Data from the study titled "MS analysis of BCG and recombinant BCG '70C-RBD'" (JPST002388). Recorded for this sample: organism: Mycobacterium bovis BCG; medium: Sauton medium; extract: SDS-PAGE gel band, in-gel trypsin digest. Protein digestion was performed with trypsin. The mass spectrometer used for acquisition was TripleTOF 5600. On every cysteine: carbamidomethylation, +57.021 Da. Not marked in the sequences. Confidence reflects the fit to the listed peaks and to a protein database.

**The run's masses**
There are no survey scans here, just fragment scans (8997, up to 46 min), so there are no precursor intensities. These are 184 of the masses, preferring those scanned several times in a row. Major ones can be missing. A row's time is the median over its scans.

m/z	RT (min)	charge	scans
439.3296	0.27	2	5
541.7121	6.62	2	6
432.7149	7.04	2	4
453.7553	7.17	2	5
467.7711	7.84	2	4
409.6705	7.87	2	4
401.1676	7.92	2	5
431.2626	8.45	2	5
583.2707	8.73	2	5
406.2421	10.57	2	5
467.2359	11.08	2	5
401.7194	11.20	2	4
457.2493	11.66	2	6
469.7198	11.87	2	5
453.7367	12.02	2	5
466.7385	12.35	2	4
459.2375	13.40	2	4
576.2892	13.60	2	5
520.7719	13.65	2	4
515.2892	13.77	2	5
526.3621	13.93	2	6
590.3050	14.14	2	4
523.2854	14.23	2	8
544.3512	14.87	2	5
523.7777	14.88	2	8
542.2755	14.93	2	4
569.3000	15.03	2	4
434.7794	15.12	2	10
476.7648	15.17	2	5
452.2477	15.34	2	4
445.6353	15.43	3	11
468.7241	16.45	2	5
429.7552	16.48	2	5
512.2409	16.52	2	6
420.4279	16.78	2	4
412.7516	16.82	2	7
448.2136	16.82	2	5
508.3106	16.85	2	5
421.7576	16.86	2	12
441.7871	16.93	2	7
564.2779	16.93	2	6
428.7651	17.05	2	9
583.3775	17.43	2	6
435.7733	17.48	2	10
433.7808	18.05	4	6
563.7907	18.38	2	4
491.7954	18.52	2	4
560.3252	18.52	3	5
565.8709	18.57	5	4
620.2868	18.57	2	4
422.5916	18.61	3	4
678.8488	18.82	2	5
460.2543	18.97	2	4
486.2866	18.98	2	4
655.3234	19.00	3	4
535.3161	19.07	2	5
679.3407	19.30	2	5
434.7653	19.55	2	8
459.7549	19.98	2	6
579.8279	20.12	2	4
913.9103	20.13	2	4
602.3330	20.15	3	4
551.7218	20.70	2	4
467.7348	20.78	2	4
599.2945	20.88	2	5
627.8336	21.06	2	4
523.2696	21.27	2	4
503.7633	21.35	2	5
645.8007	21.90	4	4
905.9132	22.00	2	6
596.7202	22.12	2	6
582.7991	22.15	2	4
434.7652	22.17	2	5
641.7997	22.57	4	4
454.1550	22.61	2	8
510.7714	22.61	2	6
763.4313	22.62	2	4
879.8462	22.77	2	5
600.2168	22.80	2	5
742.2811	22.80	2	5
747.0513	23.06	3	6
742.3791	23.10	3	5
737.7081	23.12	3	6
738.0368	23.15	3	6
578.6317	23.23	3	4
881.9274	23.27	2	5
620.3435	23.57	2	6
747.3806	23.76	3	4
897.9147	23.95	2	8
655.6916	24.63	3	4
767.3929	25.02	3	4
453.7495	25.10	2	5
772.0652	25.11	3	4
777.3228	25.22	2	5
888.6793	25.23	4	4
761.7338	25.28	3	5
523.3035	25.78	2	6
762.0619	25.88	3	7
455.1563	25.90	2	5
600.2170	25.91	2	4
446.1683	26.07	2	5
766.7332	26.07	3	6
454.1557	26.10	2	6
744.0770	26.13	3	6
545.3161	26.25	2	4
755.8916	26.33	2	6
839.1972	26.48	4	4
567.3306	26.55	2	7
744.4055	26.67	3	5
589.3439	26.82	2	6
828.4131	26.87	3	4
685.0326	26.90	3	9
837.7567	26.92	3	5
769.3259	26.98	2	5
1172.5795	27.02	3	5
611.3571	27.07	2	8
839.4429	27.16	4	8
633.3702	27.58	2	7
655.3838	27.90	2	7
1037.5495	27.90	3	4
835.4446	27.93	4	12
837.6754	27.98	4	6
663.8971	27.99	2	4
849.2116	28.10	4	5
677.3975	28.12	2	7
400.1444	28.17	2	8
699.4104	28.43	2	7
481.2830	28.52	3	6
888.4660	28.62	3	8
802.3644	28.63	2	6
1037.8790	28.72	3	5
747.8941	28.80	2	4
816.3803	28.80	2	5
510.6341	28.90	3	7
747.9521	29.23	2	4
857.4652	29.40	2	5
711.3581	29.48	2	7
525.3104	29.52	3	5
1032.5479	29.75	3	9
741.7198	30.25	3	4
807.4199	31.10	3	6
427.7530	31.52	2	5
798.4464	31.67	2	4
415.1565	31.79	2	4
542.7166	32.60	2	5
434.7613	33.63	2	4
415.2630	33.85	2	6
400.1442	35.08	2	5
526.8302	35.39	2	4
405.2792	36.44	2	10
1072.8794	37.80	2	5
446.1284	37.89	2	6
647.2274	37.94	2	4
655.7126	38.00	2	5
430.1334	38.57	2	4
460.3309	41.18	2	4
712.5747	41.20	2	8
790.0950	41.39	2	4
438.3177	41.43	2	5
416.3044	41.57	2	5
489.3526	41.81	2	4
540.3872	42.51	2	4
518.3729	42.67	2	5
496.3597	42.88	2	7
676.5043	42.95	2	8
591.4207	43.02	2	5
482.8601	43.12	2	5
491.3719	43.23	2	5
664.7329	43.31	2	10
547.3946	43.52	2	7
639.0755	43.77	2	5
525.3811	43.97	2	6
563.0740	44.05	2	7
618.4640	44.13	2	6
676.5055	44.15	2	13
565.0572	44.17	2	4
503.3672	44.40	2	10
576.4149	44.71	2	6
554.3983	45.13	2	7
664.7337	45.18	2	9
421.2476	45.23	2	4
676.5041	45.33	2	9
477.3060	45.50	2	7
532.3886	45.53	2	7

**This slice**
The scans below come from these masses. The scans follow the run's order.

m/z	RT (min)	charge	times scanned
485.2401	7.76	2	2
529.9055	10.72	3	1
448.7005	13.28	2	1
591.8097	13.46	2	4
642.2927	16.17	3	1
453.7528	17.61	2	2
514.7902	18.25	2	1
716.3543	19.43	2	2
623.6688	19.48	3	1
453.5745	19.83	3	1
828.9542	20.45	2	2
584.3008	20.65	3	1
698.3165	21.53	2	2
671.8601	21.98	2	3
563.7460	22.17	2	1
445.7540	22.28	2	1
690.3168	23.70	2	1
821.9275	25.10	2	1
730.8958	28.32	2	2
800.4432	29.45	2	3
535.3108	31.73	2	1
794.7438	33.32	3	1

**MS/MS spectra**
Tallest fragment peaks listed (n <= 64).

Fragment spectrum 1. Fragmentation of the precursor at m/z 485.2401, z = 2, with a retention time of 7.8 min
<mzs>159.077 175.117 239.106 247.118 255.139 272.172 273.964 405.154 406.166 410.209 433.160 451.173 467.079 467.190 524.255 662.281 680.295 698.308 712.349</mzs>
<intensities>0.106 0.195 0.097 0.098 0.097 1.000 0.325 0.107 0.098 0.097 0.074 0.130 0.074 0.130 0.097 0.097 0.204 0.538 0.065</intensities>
Fragment ions: 175.117 [y1 +R], 272.172 [y2 +P], 524.255 [y4 +HD], 712.349 [y6 +ST], 159.077 [b2 +GT], 698.308 [b7], 680.295 [b7-H2O]
Match: GTVSTHDPR
Posterior probability: 0.99

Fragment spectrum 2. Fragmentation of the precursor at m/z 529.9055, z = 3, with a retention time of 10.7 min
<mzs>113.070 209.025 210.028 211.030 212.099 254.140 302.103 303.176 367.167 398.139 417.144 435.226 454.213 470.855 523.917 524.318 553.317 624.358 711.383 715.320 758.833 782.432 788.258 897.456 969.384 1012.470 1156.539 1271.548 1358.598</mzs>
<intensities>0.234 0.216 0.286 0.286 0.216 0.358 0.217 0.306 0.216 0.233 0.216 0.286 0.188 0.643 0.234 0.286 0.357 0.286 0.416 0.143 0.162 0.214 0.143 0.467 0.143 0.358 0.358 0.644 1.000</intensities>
Fragment ions: 303.176 [y2 +QR], 553.317 [y4 +HI], 624.358 [y5 +A], 711.383 [y6 +S], 782.432 [y7 +A], 897.456 [y8 +D], 1012.470 [y9 +D], 1156.539 [y11 +GS], 1271.548 [y12 +N[+0.9840]], 1358.598 [y13 +S], 715.320 [y14²⁺ +A], 758.833 [y15²⁺ +S], 788.258 [b9-H2O]
Match: ASASN[+0.9840]GSDDASAHIQR
Posterior probability: 0.90

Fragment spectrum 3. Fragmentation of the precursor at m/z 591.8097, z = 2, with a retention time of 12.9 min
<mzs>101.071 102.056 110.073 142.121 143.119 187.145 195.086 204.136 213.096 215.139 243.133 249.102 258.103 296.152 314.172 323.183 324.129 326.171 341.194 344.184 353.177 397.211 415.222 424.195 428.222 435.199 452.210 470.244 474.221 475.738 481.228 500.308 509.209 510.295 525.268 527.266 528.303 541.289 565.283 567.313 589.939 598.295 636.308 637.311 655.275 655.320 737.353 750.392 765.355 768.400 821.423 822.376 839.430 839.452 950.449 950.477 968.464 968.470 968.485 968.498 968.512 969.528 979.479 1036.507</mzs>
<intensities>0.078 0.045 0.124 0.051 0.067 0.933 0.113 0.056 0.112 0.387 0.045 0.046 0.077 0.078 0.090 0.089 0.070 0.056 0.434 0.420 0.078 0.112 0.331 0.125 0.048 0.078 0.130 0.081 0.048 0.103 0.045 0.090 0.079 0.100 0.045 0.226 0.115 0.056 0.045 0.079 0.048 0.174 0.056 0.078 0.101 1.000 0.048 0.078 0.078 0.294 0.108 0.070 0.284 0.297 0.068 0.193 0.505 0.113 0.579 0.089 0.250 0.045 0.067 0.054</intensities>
Fragment ions: 204.136 [y2 +GK], 341.194 [y3 +H], 470.244 [y4 +E], 527.266 [y5 +G], 598.295 [y6 +A], 655.320 [y7 +G], 768.400 [y8 +L], 839.430 [y9 +A], 968.485 [y10 +E], 541.289 [y11²⁺ +I], 215.139 [b2 +TI], 344.184 [b3 +E], 415.222 [b4 +A], 528.303 [b5 +L], 979.479 [b10], 1036.507 [b11 +G], 323.183 [y3-H2O], 637.311 [y7-H2O], 750.392 [y8-H2O], 821.423 [y9-H2O], 950.477 [y10-H2O], 475.738 [y10-H2O²⁺], 326.171 [b3-H2O], 397.211 [b4-H2O], 510.295 [b5-H2O], 567.313 [b6-H2O], 187.145 [a2], 500.308 [a5], 243.133 [internal-IE], 314.172 [internal-IEA], 324.129 [internal-GEH], 102.056 [immonium E], 110.073 [immonium H]
Match: TIEALGAGEHGK
Posterior probability: 0.99

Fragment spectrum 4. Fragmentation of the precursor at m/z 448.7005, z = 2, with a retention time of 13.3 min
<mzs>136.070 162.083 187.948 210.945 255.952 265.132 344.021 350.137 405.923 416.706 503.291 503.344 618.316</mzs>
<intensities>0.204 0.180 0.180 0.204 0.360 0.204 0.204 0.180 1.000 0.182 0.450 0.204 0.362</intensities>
Fragment ions: 503.291 [y4], 618.316 [y5 +D], 416.706 [precursor-CH4SO²⁺]
Match: M[+15.9949]MDLSQR
Posterior probability: 0.55
Not ruled out: MM[+15.9949]DLSQR, 0.35
The peaks do not settle the modification site.

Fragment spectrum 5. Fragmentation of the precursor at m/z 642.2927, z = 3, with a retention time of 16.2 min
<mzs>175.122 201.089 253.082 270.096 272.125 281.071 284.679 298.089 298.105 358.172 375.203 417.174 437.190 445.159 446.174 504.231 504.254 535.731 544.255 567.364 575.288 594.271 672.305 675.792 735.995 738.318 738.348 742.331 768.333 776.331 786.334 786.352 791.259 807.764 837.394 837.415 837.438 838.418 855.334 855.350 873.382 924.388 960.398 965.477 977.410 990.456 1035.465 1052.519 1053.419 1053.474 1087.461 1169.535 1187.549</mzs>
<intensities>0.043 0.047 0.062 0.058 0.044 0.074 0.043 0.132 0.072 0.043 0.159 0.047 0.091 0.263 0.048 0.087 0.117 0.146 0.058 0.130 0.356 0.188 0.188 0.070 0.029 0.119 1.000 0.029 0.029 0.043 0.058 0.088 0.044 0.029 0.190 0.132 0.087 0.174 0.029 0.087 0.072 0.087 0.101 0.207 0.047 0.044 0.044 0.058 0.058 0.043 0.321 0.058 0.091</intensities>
Fragment ions: 175.122 [y1 +R], 375.203 [y3 +AE], 504.231 [y4 +E], 575.288 [y5 +A], 738.348 [y6 +Y], 837.415 [y7 +V], 965.477 [y8 +Q], 1052.519 [y9 +S], 298.105 [b2 +CH], 445.159 [b3 +F], 672.305 [b5 +VQ], 786.334 [b6 +N], 873.382 [b7 +S], 437.190 [b7²⁺], 960.398 [b8 +S], 1187.549 [b10 +QV], 594.271 [b10²⁺], 675.792 [b11²⁺ +Y], 358.172 [y3-NH3], 1035.465 [y9-NH3], 768.333 [b6-H2O], 855.350 [b7-H2O], 535.731 [b9-H2O²⁺], 1169.535 [b10-H2O], 417.174 [a3], 201.089 [internal-AE], 272.125 [internal-AEA]
Match: CHFVQNSSQVYAEAER
Posterior probability: 0.99

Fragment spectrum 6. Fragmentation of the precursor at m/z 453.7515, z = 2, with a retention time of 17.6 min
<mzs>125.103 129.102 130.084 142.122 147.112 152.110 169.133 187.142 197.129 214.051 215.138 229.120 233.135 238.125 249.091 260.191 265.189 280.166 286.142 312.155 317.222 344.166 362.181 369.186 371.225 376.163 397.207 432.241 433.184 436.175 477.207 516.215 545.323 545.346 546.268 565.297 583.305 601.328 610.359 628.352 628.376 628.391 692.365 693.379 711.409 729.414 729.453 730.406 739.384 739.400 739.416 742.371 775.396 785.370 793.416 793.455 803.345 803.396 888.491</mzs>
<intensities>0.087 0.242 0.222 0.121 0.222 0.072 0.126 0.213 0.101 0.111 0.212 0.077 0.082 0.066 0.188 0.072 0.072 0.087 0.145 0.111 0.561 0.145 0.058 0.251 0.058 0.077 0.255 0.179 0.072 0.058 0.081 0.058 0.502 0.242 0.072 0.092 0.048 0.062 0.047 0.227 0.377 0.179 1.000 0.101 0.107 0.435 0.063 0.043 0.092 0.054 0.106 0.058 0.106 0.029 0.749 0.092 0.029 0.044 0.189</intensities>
Fragment ions: 147.112 [y1 +K], 317.222 [y3 +GL], 432.241 [y4 +D], 545.323 [y5 +L], 692.365 [y6 +M[+15.9949]], 793.416 [y7 +T], 397.207 [y7²⁺], 215.138 [b2 +LT], 362.181 [b3 +M[+15.9949]], 129.102 [y1-H2O], 130.084 [y1-NH3], 729.414 [y7-CH4SO], 775.396 [y7-H2O], 197.129 [b2-H2O], 344.166 [b3-H2O], 583.305 [b6-CH4SO], 742.371 [b7-H2O], 187.142 [a2], 229.120 [internal-LD], 249.091 [internal-TM[+15.9949]]
Match: LTM[+15.9949]LDGLK
Posterior probability: 0.99

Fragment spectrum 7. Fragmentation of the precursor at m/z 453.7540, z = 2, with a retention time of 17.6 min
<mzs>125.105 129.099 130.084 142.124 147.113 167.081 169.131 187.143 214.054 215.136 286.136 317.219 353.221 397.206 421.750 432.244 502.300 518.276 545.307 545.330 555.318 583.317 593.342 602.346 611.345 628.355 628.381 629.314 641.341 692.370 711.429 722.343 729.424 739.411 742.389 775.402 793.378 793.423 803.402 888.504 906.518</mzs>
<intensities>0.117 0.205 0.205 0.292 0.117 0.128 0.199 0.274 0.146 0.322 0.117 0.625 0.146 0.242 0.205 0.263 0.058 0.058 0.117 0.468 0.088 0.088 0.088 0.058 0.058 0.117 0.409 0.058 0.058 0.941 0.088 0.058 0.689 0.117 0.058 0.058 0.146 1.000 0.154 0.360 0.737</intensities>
The same precursor as scan 6 and at about the same time. Recurring here: that scan's b2, y1, y3, y4, y5, y6, y7 and y7²⁺.
Fragment ions: 147.113 [y1 +K], 317.219 [y3 +GL], 432.244 [y4 +D], 545.330 [y5 +L], 692.370 [y6 +M[+15.9949]], 793.423 [y7 +T], 397.206 [y7²⁺], 215.136 [b2 +LT], 130.084 [y1-NH3], 775.402 [y7-H2O], 742.389 [b7-H2O], 187.143 [a2], 421.750 [precursor-CH4SO²⁺]
Match: LTM[+15.9949]LDGLK
Posterior probability: 0.99

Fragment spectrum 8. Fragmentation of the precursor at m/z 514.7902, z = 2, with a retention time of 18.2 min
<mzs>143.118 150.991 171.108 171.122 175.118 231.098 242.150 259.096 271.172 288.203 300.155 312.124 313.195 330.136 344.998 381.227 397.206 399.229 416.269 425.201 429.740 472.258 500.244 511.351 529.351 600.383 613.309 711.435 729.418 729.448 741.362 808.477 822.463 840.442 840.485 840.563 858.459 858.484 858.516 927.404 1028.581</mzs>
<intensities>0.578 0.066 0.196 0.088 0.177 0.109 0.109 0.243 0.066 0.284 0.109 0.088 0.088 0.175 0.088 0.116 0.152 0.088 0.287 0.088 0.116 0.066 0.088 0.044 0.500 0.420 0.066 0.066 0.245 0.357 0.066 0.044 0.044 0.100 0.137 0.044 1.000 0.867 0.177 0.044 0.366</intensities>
Fragment ions: 175.118 [y1 +R], 288.203 [y2 +I], 416.269 [y3 +Q], 529.351 [y4 +L], 600.383 [y5 +A], 729.418 [y6 +E], 858.459 [y7 +E], 429.740 [y7²⁺], 300.155 [b3 +AVE], 500.244 [b5 +EA], 613.309 [b6 +L], 271.172 [y2-NH3], 399.229 [y3-NH3], 840.442 [y7-H2O], 143.118 [a2], 242.150 [internal-LQ]
Match: AVEEALQIR
Posterior probability: 0.99

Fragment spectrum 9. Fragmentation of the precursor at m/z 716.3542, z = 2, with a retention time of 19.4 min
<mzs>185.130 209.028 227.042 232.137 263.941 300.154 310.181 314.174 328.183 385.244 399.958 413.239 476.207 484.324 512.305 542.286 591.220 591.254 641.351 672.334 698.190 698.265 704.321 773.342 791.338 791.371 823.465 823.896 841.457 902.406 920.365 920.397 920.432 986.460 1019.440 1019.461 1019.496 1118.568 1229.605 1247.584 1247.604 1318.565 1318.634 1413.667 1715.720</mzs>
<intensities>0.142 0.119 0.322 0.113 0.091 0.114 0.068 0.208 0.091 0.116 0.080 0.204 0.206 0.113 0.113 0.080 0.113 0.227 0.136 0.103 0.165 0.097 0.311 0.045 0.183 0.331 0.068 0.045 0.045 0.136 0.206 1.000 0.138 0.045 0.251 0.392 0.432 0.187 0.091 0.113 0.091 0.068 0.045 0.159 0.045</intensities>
Fragment ions: 232.137 [y2 +GR], 476.207 [y4 +ED], 704.321 [y6 +ID], 791.338 [y7 +S], 920.397 [y8 +E], 1019.461 [y9 +V], 1247.584 [y11 +EV], 1318.634 [y12 +A], 185.130 [b2 +IA], 314.174 [b3 +E], 413.239 [b4 +V], 512.305 [b5 +V], 641.351 [b6 +E], 841.457 [b8 +SI], 773.342 [y7-H2O], 823.465 [b8-H2O], 385.244 [a4], 300.154 [internal-AEV]
Match: IAEVVESIDEDGR
Posterior probability: 0.99

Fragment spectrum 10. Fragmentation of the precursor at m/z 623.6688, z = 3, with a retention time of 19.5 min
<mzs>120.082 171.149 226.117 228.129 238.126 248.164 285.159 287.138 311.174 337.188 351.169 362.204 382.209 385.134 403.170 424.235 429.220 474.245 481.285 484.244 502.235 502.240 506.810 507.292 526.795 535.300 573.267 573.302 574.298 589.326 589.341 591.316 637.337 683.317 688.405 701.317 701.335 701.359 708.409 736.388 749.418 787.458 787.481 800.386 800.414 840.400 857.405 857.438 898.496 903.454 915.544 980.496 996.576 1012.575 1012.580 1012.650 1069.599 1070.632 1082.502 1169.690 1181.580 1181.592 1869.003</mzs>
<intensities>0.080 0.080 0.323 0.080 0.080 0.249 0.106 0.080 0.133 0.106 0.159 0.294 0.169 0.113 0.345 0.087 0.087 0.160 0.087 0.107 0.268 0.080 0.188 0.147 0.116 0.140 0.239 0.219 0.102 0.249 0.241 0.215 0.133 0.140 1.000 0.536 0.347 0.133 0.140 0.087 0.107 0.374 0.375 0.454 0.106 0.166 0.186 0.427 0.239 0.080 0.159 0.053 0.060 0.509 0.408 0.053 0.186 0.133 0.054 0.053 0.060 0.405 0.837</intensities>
Fragment ions: 248.164 [y2 +TK], 362.204 [y3 +N], 589.326 [y5 +NI], 688.405 [y6 +V], 787.458 [y7 +V], 915.544 [y8 +Q], 1012.580 [y9 +P], 1069.599 [y10 +G], 535.300 [y10²⁺], 591.316 [y17³⁺], 403.170 [b4], 502.235 [b5 +V], 573.267 [b6 +A], 701.335 [b7 +Q], 800.386 [b8 +V], 857.405 [b9 +G], 1181.592 [b12 +PQV], 898.496 [y8-NH3], 526.795 [y10-NH3²⁺], 683.317 [b7-H2O], 840.400 [b9-NH3], 1869.003 [precursor], 226.117 [internal-PQ], 382.209 [internal-QVGP]
Match: PSAM[+15.9949]VAQVGPQVVNINTK
Posterior probability: 0.99

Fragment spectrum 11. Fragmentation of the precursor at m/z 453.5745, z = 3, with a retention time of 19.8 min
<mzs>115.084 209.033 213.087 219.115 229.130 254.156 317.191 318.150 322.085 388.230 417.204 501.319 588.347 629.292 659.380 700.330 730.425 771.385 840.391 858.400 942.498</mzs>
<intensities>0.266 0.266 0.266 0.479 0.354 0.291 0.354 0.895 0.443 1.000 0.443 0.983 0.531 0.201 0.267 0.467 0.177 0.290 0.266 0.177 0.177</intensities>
Fragment ions: 317.191 [y3 +AAR], 388.230 [y4 +A], 501.319 [y5 +I], 588.347 [y6 +S], 659.380 [y7 +A], 730.425 [y8 +A], 942.498 [y10 +PD], 318.150 [b3 +M[+15.9949]VA], 629.292 [b6 +VPD], 700.330 [b7 +A], 771.385 [b8 +A], 858.400 [b9 +S], 229.130 [y2-NH3], 840.391 [b9-H2O], 219.115 [a2], 213.087 [internal-PD]
Match: M[+15.9949]VAVPDAASIAAAR
Posterior probability: 0.99

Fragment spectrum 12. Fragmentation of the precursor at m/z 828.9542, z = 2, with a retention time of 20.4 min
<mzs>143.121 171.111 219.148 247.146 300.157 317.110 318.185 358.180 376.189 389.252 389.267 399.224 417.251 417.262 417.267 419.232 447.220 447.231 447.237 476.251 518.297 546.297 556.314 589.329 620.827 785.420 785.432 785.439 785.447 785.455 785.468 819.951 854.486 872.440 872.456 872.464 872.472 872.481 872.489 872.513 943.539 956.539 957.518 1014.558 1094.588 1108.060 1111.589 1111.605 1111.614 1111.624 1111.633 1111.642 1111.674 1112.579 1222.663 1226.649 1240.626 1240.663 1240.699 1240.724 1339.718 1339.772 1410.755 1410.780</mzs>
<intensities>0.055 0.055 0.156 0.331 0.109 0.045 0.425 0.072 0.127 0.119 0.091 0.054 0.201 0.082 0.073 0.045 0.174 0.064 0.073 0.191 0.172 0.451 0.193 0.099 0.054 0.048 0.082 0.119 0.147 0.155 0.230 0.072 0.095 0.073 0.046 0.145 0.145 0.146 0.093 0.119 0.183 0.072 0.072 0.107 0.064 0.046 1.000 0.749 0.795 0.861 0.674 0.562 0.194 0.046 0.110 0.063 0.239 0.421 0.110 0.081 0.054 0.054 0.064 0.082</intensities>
Fragment ions: 476.251 [y5], 589.329 [y6 +L], 785.455 [y8 +PV], 872.481 [y9 +S], 943.539 [y10 +A], 1014.558 [y11 +A], 1111.614 [y12 +P], 556.314 [y12²⁺], 1240.663 [y13 +E], 620.827 [y13²⁺], 1339.718 [y14 +V], 1410.755 [y15 +A], 247.146 [b2 +FV], 318.185 [b3 +A], 417.251 [b4 +V], 546.297 [b5 +E], 785.420 [b8 +PAA], 872.456 [b9 +S], 854.486 [y9-H2O], 1094.588 [y12-NH3], 1222.663 [y13-H2O], 219.148 [a2], 518.297 [a5], 819.951 [precursor-H2O²⁺], 300.157 [internal-AVE], 399.224 [internal-VAVE]
Match: FVAVEPAASPVLSGGQK
Posterior probability: 0.99

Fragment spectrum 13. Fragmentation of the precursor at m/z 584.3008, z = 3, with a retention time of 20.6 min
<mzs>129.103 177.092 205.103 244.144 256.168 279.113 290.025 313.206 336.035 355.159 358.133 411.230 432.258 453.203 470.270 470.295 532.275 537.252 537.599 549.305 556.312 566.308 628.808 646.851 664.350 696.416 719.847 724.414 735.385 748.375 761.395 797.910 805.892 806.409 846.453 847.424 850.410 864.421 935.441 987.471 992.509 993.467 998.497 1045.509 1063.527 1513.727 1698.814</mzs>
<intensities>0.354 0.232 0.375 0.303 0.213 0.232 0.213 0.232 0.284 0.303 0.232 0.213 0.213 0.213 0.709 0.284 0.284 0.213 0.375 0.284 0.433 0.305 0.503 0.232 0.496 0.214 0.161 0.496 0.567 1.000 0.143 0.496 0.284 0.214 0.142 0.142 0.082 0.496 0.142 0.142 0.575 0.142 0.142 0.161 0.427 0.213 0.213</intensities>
Fragment ions: 470.270 [y4], 664.350 [y6 +GH], 735.385 [y7 +A], 864.421 [y8 +E], 992.509 [y10 +GA], 1063.527 [y11 +A], 532.275 [y11²⁺], 719.847 [y14²⁺ +FDI], 748.375 [y15²⁺ +G], 797.910 [y16²⁺ +V], 847.424 [y17²⁺ +V], 256.168 [b3 +GVV], 1045.509 [y11-H2O], 998.497 [b11-H2O], 129.103 [a2]
Match: GVVGFDIAGAEAGHPPTR
Posterior probability: 0.99

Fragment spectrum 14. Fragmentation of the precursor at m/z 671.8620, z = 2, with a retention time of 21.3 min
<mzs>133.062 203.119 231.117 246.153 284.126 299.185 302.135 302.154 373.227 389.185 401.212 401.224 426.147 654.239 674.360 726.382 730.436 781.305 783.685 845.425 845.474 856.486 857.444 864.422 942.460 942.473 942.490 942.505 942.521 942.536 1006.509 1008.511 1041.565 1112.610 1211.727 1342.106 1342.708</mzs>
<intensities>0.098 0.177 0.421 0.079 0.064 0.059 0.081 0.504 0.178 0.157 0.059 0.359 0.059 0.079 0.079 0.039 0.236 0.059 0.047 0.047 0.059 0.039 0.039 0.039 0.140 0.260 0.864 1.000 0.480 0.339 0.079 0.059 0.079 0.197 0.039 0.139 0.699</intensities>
Fragment ions: 246.153 [y2 +AR], 942.505 [y10], 1041.565 [y11 +V], 1112.610 [y12 +A], 231.117 [b2 +MV], 302.154 [b3 +A], 401.224 [b4 +V], 299.185 [y3-H2O], 1008.511 [b11-H2O], 203.119 [a2], 373.227 [a4], 284.126 [internal-PDA]
Match: MVAVPDAASIAAAR
Posterior probability: 0.90

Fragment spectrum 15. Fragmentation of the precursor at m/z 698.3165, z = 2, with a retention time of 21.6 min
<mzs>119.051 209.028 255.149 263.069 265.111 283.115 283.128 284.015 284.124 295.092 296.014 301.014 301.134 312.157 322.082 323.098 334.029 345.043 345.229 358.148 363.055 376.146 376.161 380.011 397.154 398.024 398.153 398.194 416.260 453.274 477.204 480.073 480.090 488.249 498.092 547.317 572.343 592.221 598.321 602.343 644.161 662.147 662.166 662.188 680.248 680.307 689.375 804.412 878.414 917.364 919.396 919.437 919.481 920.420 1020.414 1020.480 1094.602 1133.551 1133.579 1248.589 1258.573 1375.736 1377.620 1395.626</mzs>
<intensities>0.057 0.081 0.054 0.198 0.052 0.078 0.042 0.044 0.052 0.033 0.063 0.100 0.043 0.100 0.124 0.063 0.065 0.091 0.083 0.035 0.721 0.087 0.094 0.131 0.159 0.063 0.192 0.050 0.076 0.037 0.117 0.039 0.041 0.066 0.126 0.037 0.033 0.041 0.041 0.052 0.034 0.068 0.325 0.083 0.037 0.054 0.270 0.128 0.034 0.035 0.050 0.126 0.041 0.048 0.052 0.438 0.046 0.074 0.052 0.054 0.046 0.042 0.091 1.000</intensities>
Fragment ions: 345.229 [y3 +AVR], 416.260 [y4 +A], 602.343 [y5 +W], 689.375 [y6 +S], 804.412 [y7 +D], 919.437 [y8 +D], 1020.480 [y9 +T], 1133.551 [y10 +L], 1248.589 [y11 +D], 263.069 [b2 +M[+15.9949]D], 477.204 [b4 +LT], 592.221 [b5 +D], 312.157 [b3-CH4SO], 358.148 [b3-H2O], 1395.626 [precursor]
Match: M[+15.9949]DLTDDSWAAVR
Posterior probability: 0.99

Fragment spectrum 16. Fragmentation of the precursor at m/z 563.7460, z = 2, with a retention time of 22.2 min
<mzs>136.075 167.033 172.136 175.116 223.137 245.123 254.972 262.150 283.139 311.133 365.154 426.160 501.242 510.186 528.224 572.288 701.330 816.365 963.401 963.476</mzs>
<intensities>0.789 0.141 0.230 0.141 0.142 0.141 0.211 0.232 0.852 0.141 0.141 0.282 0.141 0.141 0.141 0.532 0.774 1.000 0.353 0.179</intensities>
Fragment ions: 175.116 [y1 +R], 262.150 [y2 +S], 572.288 [y4 +YF], 701.330 [y5 +E], 816.365 [y6 +D], 963.401 [y7 +F], 426.160 [b3 +YFD], 245.123 [y2-NH3], 283.139 [a2], 136.075 [immonium Y]
Match: YFDEYFSR
Posterior probability: 0.99

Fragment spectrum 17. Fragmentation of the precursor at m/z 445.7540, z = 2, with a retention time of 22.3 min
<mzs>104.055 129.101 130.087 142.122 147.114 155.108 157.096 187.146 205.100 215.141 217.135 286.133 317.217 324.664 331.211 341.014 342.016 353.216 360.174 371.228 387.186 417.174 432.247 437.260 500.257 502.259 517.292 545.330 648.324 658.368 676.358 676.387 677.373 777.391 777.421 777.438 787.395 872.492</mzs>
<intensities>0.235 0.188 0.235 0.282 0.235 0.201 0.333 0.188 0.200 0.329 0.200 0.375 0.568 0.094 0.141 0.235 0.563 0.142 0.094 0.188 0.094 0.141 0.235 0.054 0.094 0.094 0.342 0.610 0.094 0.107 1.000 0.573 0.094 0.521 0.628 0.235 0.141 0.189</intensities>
Relative to scan 6, this peptide measures about 16.00 Da lighter. Recurring here: scan 6's b2, y1, y3, y4 and y5. Shifted by that mass: that scan's y6 to 676.358, y7 to 777.421.
Fragment ions: 147.114 [y1 +K], 317.217 [y3 +GL], 432.247 [y4 +D], 545.330 [y5 +L], 676.358 [y6 +M], 777.421 [y7 +T], 215.141 [b2 +LT], 129.101 [y1-H2O], 130.087 [y1-NH3], 658.368 [y6-H2O], 187.146 [a2], 104.055 [immonium M]
Match: LTMLDGLK
Posterior probability: 0.99

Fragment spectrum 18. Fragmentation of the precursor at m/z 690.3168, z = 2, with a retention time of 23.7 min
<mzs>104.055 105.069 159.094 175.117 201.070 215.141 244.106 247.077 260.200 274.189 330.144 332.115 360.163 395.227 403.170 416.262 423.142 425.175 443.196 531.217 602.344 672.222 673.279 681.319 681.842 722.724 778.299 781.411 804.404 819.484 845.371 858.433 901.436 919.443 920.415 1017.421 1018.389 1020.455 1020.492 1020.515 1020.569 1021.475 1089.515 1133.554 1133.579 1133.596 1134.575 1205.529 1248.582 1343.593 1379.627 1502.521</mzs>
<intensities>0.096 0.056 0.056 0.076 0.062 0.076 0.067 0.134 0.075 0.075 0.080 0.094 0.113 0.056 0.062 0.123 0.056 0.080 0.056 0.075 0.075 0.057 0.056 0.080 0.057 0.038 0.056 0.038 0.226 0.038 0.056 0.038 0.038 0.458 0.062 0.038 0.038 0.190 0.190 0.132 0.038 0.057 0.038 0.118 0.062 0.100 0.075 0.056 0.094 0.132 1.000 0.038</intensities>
Compared with scan 15, the neutral mass is about 16.00 Da lighter. Shared peaks include scan 15's y4, y5, y7, y8, y9, y10 and y11. Shifted by that mass: that scan's b2 to 247.077.
Fragment ions: 175.117 [y1 +R], 274.189 [y2 +V], 416.262 [y4 +AA], 602.344 [y5 +W], 804.404 [y7 +DS], 919.443 [y8 +D], 1020.492 [y9 +T], 1133.554 [y10 +L], 1248.582 [y11 +D], 247.077 [b2 +MD], 360.163 [b3 +L], 778.299 [b7], 1205.529 [b11], 901.436 [y8-H2O], 443.196 [b4-H2O], 1017.421 [b9-H2O], 681.319 [precursor-H2O²⁺], 1379.627 [precursor], 104.055 [immonium M], 159.094 [immonium W]
Match: MDLTDDSWAAVR
Posterior probability: 0.99

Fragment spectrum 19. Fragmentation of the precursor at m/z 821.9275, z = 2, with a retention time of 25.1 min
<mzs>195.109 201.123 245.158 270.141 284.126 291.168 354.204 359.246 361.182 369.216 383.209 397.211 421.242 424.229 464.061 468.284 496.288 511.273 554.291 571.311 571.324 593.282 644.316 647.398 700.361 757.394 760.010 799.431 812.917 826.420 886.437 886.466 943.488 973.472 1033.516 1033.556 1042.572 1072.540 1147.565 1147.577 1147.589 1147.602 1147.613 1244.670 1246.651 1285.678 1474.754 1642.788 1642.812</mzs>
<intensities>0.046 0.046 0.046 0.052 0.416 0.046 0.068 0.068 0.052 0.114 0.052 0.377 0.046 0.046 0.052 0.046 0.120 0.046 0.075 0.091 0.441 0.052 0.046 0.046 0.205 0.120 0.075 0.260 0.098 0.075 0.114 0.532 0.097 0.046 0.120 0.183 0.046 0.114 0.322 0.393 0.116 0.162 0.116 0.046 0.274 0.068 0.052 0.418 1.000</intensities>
Fragment ions: 359.246 [y3 +IAR], 571.324 [y5 +PD], 700.361 [y6 +E], 799.431 [y7 +V], 886.466 [y8 +S], 1033.516 [y9 +F], 1147.577 [y10 +N], 1246.651 [y11 +V], 1474.754 [y13 +DL], 284.126 [b3 +PAD], 397.211 [b4 +L], 496.288 [b5 +V], 757.394 [b7 +NF], 943.488 [b9 +SV], 1072.540 [b10 +E], 554.291 [y5-NH3], 826.420 [b8-H2O], 369.216 [a4], 468.284 [a5], 812.917 [precursor-H2O²⁺]
Match: PADLVNFSVEPDIAR
Posterior probability: 0.99

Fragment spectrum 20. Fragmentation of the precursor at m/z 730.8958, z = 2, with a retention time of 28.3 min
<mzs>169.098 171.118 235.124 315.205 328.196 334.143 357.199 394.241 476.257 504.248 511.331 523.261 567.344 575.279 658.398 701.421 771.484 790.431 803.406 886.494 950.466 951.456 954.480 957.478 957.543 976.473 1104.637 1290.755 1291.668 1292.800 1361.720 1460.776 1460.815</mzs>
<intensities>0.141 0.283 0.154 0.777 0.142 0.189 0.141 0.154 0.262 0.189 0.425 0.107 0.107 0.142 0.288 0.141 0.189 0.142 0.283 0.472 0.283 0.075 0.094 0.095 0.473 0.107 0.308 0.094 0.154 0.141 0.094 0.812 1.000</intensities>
Fragment ions: 315.205 [y3 +PAK], 511.331 [y5 +PV], 658.398 [y6 +F], 771.484 [y7 +L], 886.494 [y8 +D], 957.543 [y9 +A], 1104.637 [y10 +F], 1361.720 [y13 +AAD], 504.248 [b5], 575.279 [b6 +A], 803.406 [b8 +DL], 950.466 [b9 +F], 476.257 [a5], 169.098 [internal-PA], 334.143 [internal-ADF]
Match: VAADFADLFPVPAK
Posterior probability: 0.99

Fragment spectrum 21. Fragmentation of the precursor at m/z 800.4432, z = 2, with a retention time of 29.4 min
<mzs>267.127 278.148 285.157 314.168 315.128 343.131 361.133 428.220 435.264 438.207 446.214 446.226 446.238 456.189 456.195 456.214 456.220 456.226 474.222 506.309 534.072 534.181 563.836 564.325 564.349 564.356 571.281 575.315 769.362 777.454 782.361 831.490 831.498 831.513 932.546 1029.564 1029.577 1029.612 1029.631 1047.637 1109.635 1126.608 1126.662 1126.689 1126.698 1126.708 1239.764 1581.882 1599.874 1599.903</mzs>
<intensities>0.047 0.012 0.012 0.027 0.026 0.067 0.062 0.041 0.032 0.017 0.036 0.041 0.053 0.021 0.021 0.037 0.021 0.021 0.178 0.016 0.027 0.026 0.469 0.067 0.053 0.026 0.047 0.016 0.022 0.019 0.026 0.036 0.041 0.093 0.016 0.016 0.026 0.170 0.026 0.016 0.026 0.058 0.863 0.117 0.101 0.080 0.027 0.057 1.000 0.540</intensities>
Fragment ions: 435.264 [y3 +IFR], 831.513 [y7], 932.546 [y8 +T], 1029.612 [y9 +P], 1126.662 [y10 +P], 563.836 [y10²⁺], 1239.764 [y11 +L], 361.133 [b4], 474.222 [b5 +L], 571.281 [b6 +P], 769.362 [b8 +PT], 506.309 [y9-H2O²⁺], 1109.635 [y10-NH3], 343.131 [b4-H2O], 456.214 [b5-H2O], 446.226 [a5], 1599.874 [precursor]
Match: SGTDLPPTPISVIFR
Posterior probability: 0.90

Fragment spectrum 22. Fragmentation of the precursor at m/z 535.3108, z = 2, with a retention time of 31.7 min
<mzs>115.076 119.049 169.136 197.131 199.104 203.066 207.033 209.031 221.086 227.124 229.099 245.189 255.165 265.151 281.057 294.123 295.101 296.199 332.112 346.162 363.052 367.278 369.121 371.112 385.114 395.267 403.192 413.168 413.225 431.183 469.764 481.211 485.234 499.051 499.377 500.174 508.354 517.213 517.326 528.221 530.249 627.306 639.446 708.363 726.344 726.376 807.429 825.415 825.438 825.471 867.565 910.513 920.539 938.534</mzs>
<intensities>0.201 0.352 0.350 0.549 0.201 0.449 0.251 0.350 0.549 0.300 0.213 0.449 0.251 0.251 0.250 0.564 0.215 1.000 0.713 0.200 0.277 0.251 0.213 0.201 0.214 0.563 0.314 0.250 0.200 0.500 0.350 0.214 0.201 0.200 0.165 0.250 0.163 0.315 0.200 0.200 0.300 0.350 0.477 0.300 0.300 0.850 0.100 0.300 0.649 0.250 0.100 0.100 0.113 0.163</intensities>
Fragment ions: 245.189 [y2 +LL], 639.446 [y6], 867.565 [y8 +EV], 203.066 [b2 +SD], 332.112 [b3 +E], 431.183 [b4 +V], 627.306 [b6 +PV], 726.376 [b7 +V], 825.438 [b8 +V], 938.534 [b9 +L], 413.168 [b4-H2O], 708.363 [b7-H2O], 807.429 [b8-H2O], 296.199 [internal-VPV], 395.267 [internal-VPVV], 508.354 [internal-PVVVL]
Match: SDEVPVVVLL
Posterior probability: 0.99

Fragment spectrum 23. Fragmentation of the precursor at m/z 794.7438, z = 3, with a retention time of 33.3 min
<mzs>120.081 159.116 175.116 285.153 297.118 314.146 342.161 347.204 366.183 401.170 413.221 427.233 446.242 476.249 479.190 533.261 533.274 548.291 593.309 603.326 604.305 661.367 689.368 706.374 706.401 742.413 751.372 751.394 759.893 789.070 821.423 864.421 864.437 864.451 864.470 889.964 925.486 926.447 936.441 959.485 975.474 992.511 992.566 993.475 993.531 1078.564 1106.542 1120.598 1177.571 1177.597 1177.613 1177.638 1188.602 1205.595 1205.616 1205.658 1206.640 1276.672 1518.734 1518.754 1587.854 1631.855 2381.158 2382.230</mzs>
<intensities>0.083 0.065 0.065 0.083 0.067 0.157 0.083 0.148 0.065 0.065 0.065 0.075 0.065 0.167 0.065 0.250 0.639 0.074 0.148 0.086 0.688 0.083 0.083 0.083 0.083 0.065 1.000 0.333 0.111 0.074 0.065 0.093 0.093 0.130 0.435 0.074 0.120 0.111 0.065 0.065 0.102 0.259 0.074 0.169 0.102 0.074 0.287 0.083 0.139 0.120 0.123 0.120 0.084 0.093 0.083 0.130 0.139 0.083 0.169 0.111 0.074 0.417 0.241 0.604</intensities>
Fragment ions: 175.116 [y1 +R], 347.204 [y3 +AT], 476.249 [y4 +E], 533.261 [y5 +G], 604.305 [y6 +A], 751.372 [y7 +F], 864.451 [y8 +L], 992.511 [y9 +Q], 1177.597 [y11 +GQ], 1276.672 [y12 +V], 366.183 [b3 +FAF], 593.309 [b5 +NL], 706.401 [b6 +L], 821.423 [b7 +D], 936.441 [b8 +D], 993.475 [b9 +G], 1106.542 [b10 +L], 1205.616 [b11 +V], 1518.754 [b14 +GQQ], 1631.855 [b15 +L], 689.368 [b6-NH3], 975.474 [b9-H2O], 1188.602 [b11-NH3], 789.070 [precursor-NH3³⁺], 285.153 [internal-VGQ], 314.146 [internal-GQQ], 427.233 [internal-GQQL], 446.242 [internal-AFNL], 120.081 [immonium F]
Match: FAFNLLDDGLVGQQLFAGEATR
Posterior probability: 0.99

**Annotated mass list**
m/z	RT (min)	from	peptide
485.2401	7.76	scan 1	GTVSTHDPR
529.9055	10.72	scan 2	ASASN[+0.9840]GSDDASAHIQR
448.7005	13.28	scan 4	M[+15.9949]MDLSQR (site uncertain)
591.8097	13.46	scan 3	TIEALGAGEHGK
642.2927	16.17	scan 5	CHFVQNSSQVYAEAER
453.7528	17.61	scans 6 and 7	LTM[+15.9949]LDGLK
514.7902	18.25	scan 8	AVEEALQIR
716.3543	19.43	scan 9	IAEVVESIDEDGR
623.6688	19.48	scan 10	PSAM[+15.9949]VAQVGPQVVNINTK
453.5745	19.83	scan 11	M[+15.9949]VAVPDAASIAAAR
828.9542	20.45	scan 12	FVAVEPAASPVLSGGQK
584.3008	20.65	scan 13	GVVGFDIAGAEAGHPPTR
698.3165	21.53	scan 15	M[+15.9949]DLTDDSWAAVR
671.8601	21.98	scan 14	MVAVPDAASIAAAR
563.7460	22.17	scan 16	YFDEYFSR
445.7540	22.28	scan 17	LTMLDGLK
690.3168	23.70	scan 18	MDLTDDSWAAVR
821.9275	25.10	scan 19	PADLVNFSVEPDIAR
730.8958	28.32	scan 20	VAADFADLFPVPAK
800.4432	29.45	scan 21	SGTDLPPTPISVIFR
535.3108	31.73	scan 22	SDEVPVVVLL
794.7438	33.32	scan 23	FAFNLLDDGLVGQQLFAGEATR